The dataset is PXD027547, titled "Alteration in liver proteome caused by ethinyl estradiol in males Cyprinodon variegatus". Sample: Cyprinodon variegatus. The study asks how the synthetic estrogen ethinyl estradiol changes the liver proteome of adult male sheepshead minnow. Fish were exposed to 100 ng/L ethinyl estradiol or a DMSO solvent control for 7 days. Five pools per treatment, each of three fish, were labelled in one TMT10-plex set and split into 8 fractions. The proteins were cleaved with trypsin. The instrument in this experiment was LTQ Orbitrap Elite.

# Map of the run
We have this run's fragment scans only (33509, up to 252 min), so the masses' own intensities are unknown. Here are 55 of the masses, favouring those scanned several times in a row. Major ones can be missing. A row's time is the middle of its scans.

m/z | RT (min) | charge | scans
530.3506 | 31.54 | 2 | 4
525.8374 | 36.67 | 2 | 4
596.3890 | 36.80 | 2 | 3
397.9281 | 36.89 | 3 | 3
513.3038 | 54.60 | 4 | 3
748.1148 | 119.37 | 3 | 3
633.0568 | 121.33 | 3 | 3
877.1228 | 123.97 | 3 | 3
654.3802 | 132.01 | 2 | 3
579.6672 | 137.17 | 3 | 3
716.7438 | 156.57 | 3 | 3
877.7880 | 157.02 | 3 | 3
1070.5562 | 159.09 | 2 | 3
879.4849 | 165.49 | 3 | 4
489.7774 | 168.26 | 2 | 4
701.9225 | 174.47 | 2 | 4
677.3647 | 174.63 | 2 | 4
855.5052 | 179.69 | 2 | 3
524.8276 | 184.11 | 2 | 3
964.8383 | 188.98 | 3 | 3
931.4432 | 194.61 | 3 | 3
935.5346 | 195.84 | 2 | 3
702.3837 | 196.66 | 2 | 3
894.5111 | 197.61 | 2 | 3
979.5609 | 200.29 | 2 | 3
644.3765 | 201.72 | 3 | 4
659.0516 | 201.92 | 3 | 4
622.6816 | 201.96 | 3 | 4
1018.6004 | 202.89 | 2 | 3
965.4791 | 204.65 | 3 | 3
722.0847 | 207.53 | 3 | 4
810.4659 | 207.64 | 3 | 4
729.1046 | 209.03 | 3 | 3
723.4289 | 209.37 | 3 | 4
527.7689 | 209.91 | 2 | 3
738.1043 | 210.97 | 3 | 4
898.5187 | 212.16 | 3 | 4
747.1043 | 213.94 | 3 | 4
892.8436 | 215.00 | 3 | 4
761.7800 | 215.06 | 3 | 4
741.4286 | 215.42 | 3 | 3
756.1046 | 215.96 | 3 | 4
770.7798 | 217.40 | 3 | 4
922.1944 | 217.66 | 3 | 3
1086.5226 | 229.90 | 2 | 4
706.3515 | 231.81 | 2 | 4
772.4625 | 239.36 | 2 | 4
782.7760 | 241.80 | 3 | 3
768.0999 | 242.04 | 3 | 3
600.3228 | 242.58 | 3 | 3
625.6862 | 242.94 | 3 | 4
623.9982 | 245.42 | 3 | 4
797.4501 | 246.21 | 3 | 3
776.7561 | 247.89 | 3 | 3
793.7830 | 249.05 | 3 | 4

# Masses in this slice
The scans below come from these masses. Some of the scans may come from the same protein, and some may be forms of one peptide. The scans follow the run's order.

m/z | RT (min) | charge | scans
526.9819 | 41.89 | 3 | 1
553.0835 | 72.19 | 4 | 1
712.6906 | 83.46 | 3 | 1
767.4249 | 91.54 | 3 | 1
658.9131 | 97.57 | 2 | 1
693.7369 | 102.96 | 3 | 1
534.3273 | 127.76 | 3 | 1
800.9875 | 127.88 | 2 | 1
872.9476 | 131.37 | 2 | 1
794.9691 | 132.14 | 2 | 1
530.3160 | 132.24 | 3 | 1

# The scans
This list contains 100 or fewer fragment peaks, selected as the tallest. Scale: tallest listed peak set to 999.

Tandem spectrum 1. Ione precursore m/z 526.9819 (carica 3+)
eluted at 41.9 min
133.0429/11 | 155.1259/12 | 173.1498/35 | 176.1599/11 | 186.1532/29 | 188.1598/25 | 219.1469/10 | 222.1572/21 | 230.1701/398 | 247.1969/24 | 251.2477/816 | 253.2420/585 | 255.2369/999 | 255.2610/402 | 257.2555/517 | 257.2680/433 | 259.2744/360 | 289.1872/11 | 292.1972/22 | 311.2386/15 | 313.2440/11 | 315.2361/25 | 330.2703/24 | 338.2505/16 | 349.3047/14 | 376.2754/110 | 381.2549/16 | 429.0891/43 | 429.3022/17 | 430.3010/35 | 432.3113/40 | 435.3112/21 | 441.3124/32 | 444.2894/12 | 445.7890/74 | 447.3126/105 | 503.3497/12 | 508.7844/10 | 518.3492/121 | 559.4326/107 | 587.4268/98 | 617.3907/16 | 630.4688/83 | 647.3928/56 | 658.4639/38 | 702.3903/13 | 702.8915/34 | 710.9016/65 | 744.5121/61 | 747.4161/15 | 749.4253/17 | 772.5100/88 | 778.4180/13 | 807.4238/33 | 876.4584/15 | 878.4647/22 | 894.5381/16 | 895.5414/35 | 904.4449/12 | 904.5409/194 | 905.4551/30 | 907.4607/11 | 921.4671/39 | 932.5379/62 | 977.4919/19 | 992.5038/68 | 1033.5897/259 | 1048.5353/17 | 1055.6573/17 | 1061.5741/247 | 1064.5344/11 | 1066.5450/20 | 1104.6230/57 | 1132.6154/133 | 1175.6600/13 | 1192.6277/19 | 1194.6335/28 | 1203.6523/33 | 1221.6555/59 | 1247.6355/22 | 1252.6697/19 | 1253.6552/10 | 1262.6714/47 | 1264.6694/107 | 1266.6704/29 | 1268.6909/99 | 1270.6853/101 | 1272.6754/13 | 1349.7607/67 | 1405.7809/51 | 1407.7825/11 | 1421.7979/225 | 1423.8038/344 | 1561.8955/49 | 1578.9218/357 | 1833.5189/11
Fragment assignments: y(1) +K(tmt) (376.2754), y(2) +A (447.3126), y(3) +A (518.3492), y(4) +E (647.3928), y(5) +C(cam) (807.4238), y(6) +N (921.4671), y(7) +A (992.5038), b(1) +(tmt)-K(tmt) (587.4268), b(2) +A (658.4639), b(3) +N (772.5100), b(4) +C(cam) (932.5379), b(5) +E (1061.5741), b(6) +A (1132.6154), b(7) +A (1203.6523), y(2)-H2O (429.3022), y(6)-NH3 (904.4449), a(1) (559.4326), a(2) (630.4688), a(3) (744.5121), a(4) (904.5409), a(5) (1033.5897), a(6) (1104.6230), a(7) (1175.6600), parent (1578.9218), C(cam) immonium (133.0429), tag ion (230.1701)
Candidates, best first:
* (tmt)-K(tmt)ANC(cam)EAAK(tmt) [0.99]
Protein: Vigilin (A0A3Q2GMX5)

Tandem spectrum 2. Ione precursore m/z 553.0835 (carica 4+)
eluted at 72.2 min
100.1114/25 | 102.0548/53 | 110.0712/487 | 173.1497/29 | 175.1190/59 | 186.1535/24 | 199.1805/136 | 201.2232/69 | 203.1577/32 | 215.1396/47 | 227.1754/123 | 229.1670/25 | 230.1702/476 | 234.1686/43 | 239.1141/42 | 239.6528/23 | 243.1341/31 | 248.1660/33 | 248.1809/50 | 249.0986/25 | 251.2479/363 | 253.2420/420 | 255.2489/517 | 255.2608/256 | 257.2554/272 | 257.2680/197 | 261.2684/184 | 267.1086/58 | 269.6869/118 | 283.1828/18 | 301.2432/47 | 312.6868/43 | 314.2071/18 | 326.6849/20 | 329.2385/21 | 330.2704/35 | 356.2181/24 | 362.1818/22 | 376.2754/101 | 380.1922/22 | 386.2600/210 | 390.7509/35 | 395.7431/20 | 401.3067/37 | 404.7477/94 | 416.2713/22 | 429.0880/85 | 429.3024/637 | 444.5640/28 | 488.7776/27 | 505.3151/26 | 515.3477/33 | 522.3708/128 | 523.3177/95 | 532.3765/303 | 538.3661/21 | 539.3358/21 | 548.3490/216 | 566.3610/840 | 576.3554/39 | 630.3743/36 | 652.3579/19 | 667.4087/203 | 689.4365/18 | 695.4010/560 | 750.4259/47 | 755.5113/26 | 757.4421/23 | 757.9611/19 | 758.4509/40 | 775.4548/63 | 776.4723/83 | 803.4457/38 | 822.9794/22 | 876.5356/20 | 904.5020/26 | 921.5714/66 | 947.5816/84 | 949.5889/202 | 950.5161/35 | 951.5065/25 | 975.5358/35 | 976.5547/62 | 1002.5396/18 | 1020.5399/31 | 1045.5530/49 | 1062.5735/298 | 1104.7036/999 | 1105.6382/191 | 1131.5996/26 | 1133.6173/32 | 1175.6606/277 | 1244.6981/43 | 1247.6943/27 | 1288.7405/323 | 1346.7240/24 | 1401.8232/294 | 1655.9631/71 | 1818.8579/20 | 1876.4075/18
Fragment assignments: y(1) +R (175.1190), y(2) +K(tmt) (532.3765), y(4) +QD (775.4548), y(5) +E (904.5020), y(6) +A (975.5358), y(7) +S (1062.5735), y(8) +I (1175.6606), y(9) +L (1288.7405), y(10) +L (1401.8232), y(11)^2+ +I (757.9611), b(2) +AK(tmt) (429.3024), b(3) +H (566.3610), b(4) +E (695.4010), b(5)^2+ +I (404.7477), b(6) +L (921.5714), y(2)-NH3 (515.3477), y(3)-NH3 (630.3743), y(7)-NH3 (1045.5530), b(3)-H2O (548.3490), b(5)-H2O^2+ (395.7431), a(2) (401.3067), a(3) (538.3661), a(4) (667.4087), internal-IL-CO (199.1805), internal-EI-CO (215.1396), internal-IL (227.1754), internal-HE-CO (239.1141), internal-EI (243.1341), internal-HE-H2O (249.0986), internal-HE (267.1086), internal-LIS (314.2071), internal-EIL (356.2181), internal-HEI-H2O (362.1818), internal-HEI (380.1922), E immonium (102.0548), H immonium (110.0712), tag ion (230.1702)
Candidates, best first:
* AK(tmt)HEILLISAEQDK(tmt)R [0.99]
Protein: Vigilin (A0A3Q2GMX5)

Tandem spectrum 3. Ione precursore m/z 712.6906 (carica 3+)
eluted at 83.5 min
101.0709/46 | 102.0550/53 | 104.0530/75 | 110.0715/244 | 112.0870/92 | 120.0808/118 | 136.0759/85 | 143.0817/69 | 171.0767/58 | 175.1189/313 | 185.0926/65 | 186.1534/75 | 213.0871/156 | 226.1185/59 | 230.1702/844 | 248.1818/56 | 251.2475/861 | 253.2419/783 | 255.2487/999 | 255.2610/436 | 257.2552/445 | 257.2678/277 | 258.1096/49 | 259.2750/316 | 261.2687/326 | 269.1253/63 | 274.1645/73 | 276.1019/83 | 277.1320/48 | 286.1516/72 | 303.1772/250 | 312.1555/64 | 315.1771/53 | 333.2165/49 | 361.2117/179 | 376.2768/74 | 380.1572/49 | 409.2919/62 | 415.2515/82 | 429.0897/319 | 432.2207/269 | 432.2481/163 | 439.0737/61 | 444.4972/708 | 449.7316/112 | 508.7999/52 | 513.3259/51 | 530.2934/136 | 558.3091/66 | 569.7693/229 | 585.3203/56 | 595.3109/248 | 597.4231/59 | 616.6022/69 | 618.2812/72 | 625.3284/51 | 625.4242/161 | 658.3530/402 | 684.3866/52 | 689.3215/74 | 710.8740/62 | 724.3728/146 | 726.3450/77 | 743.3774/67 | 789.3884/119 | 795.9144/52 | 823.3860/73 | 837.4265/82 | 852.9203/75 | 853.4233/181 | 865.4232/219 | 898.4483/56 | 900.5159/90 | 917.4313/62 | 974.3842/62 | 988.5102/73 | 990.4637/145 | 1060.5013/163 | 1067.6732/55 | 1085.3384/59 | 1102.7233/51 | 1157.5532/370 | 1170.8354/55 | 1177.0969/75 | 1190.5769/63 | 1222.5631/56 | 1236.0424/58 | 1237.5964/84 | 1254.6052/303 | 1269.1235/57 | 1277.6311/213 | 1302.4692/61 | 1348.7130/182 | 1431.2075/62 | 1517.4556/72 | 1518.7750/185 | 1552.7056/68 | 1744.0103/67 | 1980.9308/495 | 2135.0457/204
Fragment assignments: y(1) +R (175.1189), y(2) +Q (303.1772), y(3) +E (432.2207), y(5) +AD (618.2812), y(6) +A (689.3215), y(11) (1060.5013), y(12) +P (1157.5532), y(13) +P (1254.6052), b(1) +(tmt)-M (361.2117), b(2) +A (432.2481), b(3) +Y (595.3109), b(4) +M (726.3450), b(10) (1277.6311), b(12)^2+ +VA (724.3728), b(13) +A (1518.7750), b(15)^2+ +AD (852.9203), y(2)-NH3 (286.1516), b(5)-NH3 (865.4232), a(1) (333.2165), internal-AAD (258.1096), Q immonium (101.0709), E immonium (102.0550), M immonium (104.0530), R-NH3 immonium (112.0870), Y immonium (136.0759), tag ion (230.1702)
Candidates, best first:
* (tmt)-MAYMRPPGGSVAAADEQR [0.99]
Protein: Vigilin (A0A3Q2GMX5)

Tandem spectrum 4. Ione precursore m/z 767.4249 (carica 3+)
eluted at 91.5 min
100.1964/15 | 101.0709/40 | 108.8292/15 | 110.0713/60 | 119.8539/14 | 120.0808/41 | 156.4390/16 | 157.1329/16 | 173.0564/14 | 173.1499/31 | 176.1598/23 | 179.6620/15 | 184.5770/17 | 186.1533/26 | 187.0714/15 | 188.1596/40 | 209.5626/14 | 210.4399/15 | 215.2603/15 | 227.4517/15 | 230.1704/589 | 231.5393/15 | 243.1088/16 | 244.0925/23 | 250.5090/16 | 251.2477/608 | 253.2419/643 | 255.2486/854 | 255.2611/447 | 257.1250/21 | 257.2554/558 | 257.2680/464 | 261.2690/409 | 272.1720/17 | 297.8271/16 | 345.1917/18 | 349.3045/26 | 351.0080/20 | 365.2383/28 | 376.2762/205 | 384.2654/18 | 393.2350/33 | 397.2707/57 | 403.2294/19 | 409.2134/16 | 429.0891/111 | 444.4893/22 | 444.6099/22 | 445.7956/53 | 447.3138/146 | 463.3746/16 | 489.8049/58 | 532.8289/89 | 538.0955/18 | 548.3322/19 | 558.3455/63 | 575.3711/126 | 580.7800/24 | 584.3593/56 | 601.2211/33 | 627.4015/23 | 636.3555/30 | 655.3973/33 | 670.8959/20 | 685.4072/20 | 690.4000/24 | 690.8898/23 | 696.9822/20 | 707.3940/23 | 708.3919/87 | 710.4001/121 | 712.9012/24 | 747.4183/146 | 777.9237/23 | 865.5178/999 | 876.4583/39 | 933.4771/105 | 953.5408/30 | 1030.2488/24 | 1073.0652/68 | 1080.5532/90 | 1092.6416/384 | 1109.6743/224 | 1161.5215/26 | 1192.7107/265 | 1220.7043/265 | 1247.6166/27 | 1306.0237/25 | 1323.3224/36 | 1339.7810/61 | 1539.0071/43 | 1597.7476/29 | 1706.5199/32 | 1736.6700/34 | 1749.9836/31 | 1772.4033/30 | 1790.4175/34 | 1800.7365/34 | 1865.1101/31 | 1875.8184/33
Fragment assignments: y(1) +K(tmt) (376.2762), y(2) +A (447.3138), y(3) +Q (575.3711), y(4) +D (690.4000), y(5) +G (747.4183), y(6) +E (876.4583), y(7) +G (933.4771), y(8) +F (1080.5532), b(1) +(tmt)-Y (393.2350), b(3) +K(tmt)D (865.5178), b(4)^2+ +I (489.8049), b(5) +N (1092.6416), b(6) +Q (1220.7043), b(8)^2+ +FG (712.9012), y(3)-NH3 (558.3455), a(1) (365.2383), a(6) (1192.7107), internal-GEG (244.0925), Q immonium (101.0709), F immonium (120.0808), tag ion (230.1704)
Candidates, best first:
* (tmt)-YK(tmt)DINQFGEGDQAK(tmt) [0.99]
Protein: Vigilin (A0A3Q2GMX5)

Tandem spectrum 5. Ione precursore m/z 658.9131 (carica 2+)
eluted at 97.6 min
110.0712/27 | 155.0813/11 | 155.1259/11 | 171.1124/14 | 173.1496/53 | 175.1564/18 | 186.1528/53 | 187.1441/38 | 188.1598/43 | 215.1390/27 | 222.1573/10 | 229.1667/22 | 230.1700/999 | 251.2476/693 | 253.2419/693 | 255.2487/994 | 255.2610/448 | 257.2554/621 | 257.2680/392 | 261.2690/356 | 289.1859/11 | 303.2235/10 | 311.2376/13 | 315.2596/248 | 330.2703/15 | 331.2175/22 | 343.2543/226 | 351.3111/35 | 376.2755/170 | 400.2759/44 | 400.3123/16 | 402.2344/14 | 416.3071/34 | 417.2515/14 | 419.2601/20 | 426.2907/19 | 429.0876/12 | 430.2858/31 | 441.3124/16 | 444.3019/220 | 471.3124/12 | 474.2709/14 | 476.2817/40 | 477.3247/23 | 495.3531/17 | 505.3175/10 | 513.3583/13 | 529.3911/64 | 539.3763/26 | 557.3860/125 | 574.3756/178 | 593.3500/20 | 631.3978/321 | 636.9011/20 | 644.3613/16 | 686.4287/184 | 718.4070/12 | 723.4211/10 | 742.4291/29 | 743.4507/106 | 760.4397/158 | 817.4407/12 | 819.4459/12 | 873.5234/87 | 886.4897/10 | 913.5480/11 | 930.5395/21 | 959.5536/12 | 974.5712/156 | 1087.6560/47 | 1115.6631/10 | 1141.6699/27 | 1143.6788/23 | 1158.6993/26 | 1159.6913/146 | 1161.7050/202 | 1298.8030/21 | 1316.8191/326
Fragment assignments: y(1) +K(tmt) (376.2755), y(2) +T (477.3247), y(3) +P (574.3756), y(4) +G (631.3978), y(5) +E (760.4397), y(6) +L (873.5234), y(7) +T (974.5712), b(1) +(tmt)-I (343.2543), b(2) +T (444.3019), b(3) +L (557.3860), b(4) +E (686.4287), b(5) +G (743.4507), y(5)-H2O (742.4291), b(2)-H2O (426.2907), b(3)-H2O (539.3763), a(1) (315.2596), a(2) (416.3071), a(3) (529.3911), parent (1316.8191), tag ion (230.1700)
Candidates, best first:
* (tmt)-ITLEGPTK(tmt) [0.99]
Protein: Vigilin (A0A3Q2GMX5)

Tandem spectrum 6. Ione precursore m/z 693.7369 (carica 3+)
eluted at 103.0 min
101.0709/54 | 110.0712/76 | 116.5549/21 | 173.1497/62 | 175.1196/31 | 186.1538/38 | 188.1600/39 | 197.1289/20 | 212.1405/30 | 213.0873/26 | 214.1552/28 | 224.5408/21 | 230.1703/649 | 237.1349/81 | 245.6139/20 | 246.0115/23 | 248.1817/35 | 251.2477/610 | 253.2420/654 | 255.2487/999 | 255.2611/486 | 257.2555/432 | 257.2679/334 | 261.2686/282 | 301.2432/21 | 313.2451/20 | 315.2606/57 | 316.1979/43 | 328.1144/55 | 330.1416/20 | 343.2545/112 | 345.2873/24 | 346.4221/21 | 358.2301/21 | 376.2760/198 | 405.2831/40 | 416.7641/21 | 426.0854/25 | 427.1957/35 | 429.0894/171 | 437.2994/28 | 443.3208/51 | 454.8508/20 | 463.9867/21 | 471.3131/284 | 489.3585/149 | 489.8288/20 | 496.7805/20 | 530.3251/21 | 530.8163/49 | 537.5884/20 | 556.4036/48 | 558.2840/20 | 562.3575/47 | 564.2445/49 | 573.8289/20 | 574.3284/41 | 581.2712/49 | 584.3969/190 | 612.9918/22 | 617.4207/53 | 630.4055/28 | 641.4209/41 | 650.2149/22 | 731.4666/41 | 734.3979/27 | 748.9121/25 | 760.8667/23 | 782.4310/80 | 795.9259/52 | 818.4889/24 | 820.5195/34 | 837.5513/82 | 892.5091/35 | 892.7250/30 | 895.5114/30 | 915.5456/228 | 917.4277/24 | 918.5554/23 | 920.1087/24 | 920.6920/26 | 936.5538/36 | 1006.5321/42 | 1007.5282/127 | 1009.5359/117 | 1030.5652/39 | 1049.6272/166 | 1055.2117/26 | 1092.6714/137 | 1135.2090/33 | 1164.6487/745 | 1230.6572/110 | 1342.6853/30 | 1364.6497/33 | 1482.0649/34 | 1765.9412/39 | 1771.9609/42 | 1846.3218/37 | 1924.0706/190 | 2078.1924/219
Fragment assignments: y(1) +K(tmt) (376.2760), y(2) +I (489.3585), y(3) +Q (617.4207), y(4) +N (731.4666), y(5) +S (818.4889), y(6) +P (915.5456), y(7) +D (1030.5652), b(1) +(tmt)-I (343.2545), b(2) +Q (471.3131), b(3) +I (584.3969), b(5) +PR (837.5513), b(7) +PD (1049.6272), b(8) +D (1164.6487), b(12)^2+ (795.9259), b(5)-NH3 (820.5195), b(8)-H2O^2+ (573.8289), a(1) (315.2606), a(2) (443.3208), a(3) (556.4036), internal-PDD (328.1144), internal-SNQ (330.1416), internal-PSNQ (427.1957), internal-PRPDD (581.2712), Q immonium (101.0709), tag ion (230.1703)
Candidates, best first:
* (tmt)-IQIPRPDDPSNQIK(tmt) [0.99]
Protein: Vigilin (A0A3Q2GMX5)

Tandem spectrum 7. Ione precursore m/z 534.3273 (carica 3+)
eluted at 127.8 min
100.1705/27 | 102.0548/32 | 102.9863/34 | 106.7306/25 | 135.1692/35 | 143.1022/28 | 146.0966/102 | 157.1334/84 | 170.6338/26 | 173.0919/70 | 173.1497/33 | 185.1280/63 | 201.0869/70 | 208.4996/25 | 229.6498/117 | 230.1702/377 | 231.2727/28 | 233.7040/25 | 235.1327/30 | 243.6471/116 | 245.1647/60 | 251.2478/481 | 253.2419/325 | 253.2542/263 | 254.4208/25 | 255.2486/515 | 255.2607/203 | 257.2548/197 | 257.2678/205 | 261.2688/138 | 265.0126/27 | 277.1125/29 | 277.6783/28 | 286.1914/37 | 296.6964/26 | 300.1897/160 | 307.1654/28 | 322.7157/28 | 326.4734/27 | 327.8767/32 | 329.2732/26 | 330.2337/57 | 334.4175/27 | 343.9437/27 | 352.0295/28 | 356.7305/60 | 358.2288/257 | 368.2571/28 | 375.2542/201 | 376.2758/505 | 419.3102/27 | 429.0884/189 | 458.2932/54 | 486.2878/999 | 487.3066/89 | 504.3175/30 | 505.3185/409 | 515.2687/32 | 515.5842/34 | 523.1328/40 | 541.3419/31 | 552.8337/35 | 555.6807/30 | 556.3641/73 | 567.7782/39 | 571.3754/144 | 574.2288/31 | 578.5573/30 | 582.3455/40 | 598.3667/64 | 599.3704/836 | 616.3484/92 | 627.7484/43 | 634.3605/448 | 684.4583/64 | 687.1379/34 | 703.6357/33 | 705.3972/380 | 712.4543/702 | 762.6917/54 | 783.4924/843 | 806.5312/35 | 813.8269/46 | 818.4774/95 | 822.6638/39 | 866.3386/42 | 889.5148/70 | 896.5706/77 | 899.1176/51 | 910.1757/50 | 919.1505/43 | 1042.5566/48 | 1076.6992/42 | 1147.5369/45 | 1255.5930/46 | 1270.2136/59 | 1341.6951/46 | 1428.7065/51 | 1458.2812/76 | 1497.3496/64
Fragment assignments: y(1) +K(tmt) (376.2758), y(2) +E (505.3185), y(3) +E (634.3605), y(4) +A (705.3972), y(5) +L (818.4774), y(6) +A (889.5148), b(1) +(tmt)-Q (358.2288), b(2) +Q (486.2878), b(3) +L (599.3704), b(4) +L (712.4543), b(5) +A (783.4924), b(6) +L (896.5706), y(2)-H2O (487.3066), y(3)-H2O (616.3484), b(3)-NH3 (582.3455), a(1) (330.2337), a(2) (458.2932), a(3) (571.3754), a(4) (684.4583), internal-LA-CO (157.1334), internal-AE-CO (173.0919), internal-LA (185.1280), internal-AE (201.0869), E immonium (102.0548), tag ion (230.1702)
Candidates, best first:
* (tmt)-QQLLALAEEK(tmt) [0.99]
Protein: Vigilin (A0A3Q2GMX5)

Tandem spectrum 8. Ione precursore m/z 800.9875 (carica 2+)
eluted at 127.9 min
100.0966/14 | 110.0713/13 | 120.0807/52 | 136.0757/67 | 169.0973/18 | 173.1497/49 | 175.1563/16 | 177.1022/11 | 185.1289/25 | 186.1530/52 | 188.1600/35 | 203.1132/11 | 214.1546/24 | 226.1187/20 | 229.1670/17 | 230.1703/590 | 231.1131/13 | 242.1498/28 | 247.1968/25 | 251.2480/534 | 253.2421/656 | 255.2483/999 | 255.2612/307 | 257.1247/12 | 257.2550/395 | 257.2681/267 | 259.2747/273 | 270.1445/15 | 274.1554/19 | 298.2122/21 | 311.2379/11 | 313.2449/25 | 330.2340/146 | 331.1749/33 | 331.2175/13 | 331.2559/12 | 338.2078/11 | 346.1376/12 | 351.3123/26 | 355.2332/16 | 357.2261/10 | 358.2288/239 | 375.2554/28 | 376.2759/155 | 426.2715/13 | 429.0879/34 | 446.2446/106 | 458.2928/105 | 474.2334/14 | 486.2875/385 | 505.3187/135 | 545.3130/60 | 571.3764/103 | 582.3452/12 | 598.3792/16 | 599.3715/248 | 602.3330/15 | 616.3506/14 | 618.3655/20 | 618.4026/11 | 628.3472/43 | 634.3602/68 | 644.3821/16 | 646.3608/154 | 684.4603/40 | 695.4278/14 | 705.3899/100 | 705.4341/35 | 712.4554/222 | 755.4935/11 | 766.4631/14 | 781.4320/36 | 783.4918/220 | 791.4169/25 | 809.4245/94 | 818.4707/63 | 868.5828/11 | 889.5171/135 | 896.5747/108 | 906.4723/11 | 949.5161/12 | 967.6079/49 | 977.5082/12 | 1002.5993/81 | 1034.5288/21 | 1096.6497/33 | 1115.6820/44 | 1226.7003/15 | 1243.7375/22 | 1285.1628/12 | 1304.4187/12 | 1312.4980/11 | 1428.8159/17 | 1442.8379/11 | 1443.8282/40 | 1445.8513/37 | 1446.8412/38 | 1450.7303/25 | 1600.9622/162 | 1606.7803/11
The same neutral mass as scan 7, in a different charge state and at about the same time. Recurring here: scan 7's b(5), b(6), y(1), y(2), y(3), y(4), y(5) and y(6).
Fragment assignments: y(1) +K(tmt) (376.2759), y(2) +E (505.3187), y(3) +E (634.3602), y(4) +A (705.3899), y(5) +L (818.4707), y(6) +A (889.5171), y(7) +L (1002.5993), y(8) +L (1115.6820), y(9) +Q (1243.7375), b(1) +(tmt)-Q (358.2288), b(2) +Q (486.2875), b(3) +L (599.3715), b(4) +L (712.4554), b(5) +A (783.4918), b(6) +L (896.5747), b(7) +A (967.6079), b(8) +E (1096.6497), y(3)-H2O (616.3506), y(9)-NH3 (1226.7003), b(3)-NH3 (582.3452), b(4)-NH3 (695.4278), b(5)-NH3 (766.4631), a(1) (330.2340), a(2) (458.2928), a(3) (571.3764), a(4) (684.4603), a(5) (755.4935), a(6) (868.5828), parent (1600.9622), internal-LLA (298.2122), internal-QLL (355.2332), internal-QLLA (426.2715), tag ion (230.1703)
Candidates, best first:
* (tmt)-QQLLALAEEK(tmt) [0.99]
Protein: Vigilin (A0A3Q2GMX5)

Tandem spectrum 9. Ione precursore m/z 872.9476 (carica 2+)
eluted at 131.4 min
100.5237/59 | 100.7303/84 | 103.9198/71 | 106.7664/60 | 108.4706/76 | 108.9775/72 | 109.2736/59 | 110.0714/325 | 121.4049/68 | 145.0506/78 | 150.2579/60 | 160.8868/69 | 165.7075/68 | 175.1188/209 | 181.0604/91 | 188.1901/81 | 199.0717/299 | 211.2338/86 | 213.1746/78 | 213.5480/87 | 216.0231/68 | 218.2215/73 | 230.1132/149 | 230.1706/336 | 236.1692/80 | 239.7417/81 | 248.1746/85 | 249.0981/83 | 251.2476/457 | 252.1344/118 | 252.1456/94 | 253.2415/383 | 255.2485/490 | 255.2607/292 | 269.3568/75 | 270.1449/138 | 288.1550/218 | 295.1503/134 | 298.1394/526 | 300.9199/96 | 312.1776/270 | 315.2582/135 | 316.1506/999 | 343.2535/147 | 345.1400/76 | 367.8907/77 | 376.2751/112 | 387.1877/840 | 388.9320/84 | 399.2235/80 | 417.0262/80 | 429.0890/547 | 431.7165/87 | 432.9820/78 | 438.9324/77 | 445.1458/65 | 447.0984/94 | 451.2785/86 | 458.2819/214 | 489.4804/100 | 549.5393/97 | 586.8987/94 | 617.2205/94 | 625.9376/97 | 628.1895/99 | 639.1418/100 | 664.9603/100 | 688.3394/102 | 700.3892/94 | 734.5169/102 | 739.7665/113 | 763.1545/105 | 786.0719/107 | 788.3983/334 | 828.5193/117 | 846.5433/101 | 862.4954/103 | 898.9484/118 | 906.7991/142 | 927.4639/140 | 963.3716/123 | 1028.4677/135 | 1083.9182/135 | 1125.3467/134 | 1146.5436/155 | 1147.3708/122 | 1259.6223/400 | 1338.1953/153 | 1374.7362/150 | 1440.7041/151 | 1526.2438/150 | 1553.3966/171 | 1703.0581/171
Fragment assignments: y(1) +R (175.1188), y(2) +H (312.1776), y(6) (788.3983), y(9) +TQE (1146.5436), y(10) +L (1259.6223), b(3) +(ac)-SSV (316.1506), b(4) +A (387.1877), b(7) +VLT (700.3892), y(2)-NH3 (295.1503), y(8)-NH3 (1028.4677), b(2)-H2O (199.0717), b(3)-H2O (298.1394), a(3) (288.1550), internal-QES (345.1400), H immonium (110.0714)
Candidates, best first:
* (ac)-SSVAVLTQESFIEHR [0.99]
Protein: Vigilin (A0A3Q2GMX5)

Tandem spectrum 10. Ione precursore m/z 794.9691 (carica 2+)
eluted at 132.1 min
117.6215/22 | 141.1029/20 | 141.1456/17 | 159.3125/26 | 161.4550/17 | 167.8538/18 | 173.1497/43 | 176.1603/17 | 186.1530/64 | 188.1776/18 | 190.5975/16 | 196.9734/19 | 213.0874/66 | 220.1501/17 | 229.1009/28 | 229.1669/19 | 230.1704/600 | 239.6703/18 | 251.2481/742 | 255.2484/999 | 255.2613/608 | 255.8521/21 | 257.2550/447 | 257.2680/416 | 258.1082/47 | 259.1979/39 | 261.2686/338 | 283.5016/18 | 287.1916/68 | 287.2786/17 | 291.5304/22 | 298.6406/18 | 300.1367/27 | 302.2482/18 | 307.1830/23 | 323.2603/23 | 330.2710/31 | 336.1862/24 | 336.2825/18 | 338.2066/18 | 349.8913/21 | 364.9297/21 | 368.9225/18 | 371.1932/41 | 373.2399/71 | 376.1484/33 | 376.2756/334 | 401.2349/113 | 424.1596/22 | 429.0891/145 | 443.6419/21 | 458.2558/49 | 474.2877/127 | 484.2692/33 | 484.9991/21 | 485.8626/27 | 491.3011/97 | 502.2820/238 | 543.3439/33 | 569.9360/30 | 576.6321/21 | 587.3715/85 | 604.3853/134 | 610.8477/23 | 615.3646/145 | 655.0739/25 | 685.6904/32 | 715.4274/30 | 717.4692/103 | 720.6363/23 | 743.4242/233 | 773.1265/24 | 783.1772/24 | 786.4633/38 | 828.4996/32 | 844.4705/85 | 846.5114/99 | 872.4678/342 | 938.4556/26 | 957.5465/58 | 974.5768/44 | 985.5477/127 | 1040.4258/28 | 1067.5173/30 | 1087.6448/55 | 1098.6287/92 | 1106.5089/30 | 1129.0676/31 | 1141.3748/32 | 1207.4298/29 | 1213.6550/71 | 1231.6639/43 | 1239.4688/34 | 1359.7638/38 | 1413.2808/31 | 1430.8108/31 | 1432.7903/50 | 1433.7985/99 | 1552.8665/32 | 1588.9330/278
Fragment assignments: y(1) +K(tmt) (376.2756), y(2) +D (491.3011), y(3) +L (604.3853), y(4) +I (717.4692), y(5) +E (846.5114), y(6) +Q (974.5768), y(7) +L (1087.6448), b(1) +(tmt)-G (287.1916), b(2) +N (401.2349), b(3) +T (502.2820), b(4) +L (615.3646), b(5) +Q (743.4242), b(6) +E (872.4678), b(7) +I (985.5477), b(8) +L (1098.6287), b(9) +D (1213.6550), y(5)-H2O (828.4996), y(6)-NH3 (957.5465), b(3)-H2O (484.2692), a(1) (259.1979), a(2) (373.2399), a(3) (474.2877), a(4) (587.3715), a(5) (715.4274), a(6) (844.4705), parent-NH3^2+ (786.4633), parent (1588.9330), internal-LQE (371.1932), tag ion (230.1704)
Candidates, best first:
* (tmt)-GNTLQEILDK(tmt) [0.99]
Protein: Vigilin (A0A3Q2GMX5)

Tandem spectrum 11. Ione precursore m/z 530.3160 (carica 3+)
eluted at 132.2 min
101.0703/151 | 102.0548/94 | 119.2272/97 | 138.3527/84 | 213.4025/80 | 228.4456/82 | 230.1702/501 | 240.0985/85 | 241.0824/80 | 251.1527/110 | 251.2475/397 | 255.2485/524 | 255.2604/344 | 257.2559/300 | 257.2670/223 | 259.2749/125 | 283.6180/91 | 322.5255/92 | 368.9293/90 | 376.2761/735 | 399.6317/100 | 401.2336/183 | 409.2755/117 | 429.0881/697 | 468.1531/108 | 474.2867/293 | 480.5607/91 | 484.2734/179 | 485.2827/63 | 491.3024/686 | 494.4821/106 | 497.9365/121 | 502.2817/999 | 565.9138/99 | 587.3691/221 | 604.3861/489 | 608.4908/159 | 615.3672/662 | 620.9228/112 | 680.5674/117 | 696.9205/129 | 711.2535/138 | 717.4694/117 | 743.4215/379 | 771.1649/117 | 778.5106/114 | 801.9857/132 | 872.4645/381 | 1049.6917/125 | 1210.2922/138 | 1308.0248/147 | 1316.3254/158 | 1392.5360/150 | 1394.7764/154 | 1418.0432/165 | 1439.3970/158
The same neutral mass as scan 10, in a different charge state and at about the same time. The peaks in common include that scan's b(3), b(4), b(5), b(6), y(1), y(2), y(3) and y(4).
Fragment assignments: y(1) +K(tmt) (376.2761), y(2) +D (491.3024), y(3) +L (604.3861), y(4) +I (717.4694), b(2) +(tmt)-GN (401.2336), b(3) +T (502.2817), b(4) +L (615.3672), b(5) +Q (743.4215), b(6) +E (872.4645), b(3)-H2O (484.2734), a(3) (474.2867), a(4) (587.3691), Q immonium (101.0703), E immonium (102.0548), tag ion (230.1702)
Candidates, best first:
* (tmt)-GNTLQEILDK(tmt) [0.99]
Protein: Vigilin (A0A3Q2GMX5)

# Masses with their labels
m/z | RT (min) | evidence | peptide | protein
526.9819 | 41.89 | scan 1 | (tmt)-K(tmt)ANC(cam)EAAK(tmt) | Vigilin (A0A3Q2GMX5)
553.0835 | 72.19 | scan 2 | AK(tmt)HEILLISAEQDK(tmt)R | Vigilin (A0A3Q2GMX5)
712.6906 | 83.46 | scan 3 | (tmt)-MAYMRPPGGSVAAADEQR | Vigilin (A0A3Q2GMX5)
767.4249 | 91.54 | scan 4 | (tmt)-YK(tmt)DINQFGEGDQAK(tmt) | Vigilin (A0A3Q2GMX5)
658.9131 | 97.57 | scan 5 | (tmt)-ITLEGPTK(tmt) | Vigilin (A0A3Q2GMX5)
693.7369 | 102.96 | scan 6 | (tmt)-IQIPRPDDPSNQIK(tmt) | Vigilin (A0A3Q2GMX5)
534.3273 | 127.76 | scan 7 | (tmt)-QQLLALAEEK(tmt) | Vigilin (A0A3Q2GMX5)
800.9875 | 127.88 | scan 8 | (tmt)-QQLLALAEEK(tmt) | Vigilin (A0A3Q2GMX5)
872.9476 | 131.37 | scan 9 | (ac)-SSVAVLTQESFIEHR | Vigilin (A0A3Q2GMX5)
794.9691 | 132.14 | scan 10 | (tmt)-GNTLQEILDK(tmt) | Vigilin (A0A3Q2GMX5)
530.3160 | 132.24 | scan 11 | (tmt)-GNTLQEILDK(tmt) | Vigilin (A0A3Q2GMX5)

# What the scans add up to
- Scans 1, 2, 3, 4, 5, 6, 7, 8, 9, 10 and 11: 9 peptides of Vigilin (A0A3Q2GMX5). These scans cover residues 2-16, 90-103, 185-198, 209-223, 316-325, 409-416, 634-641, 715-724 and 1205-1222 of its 1270 residues.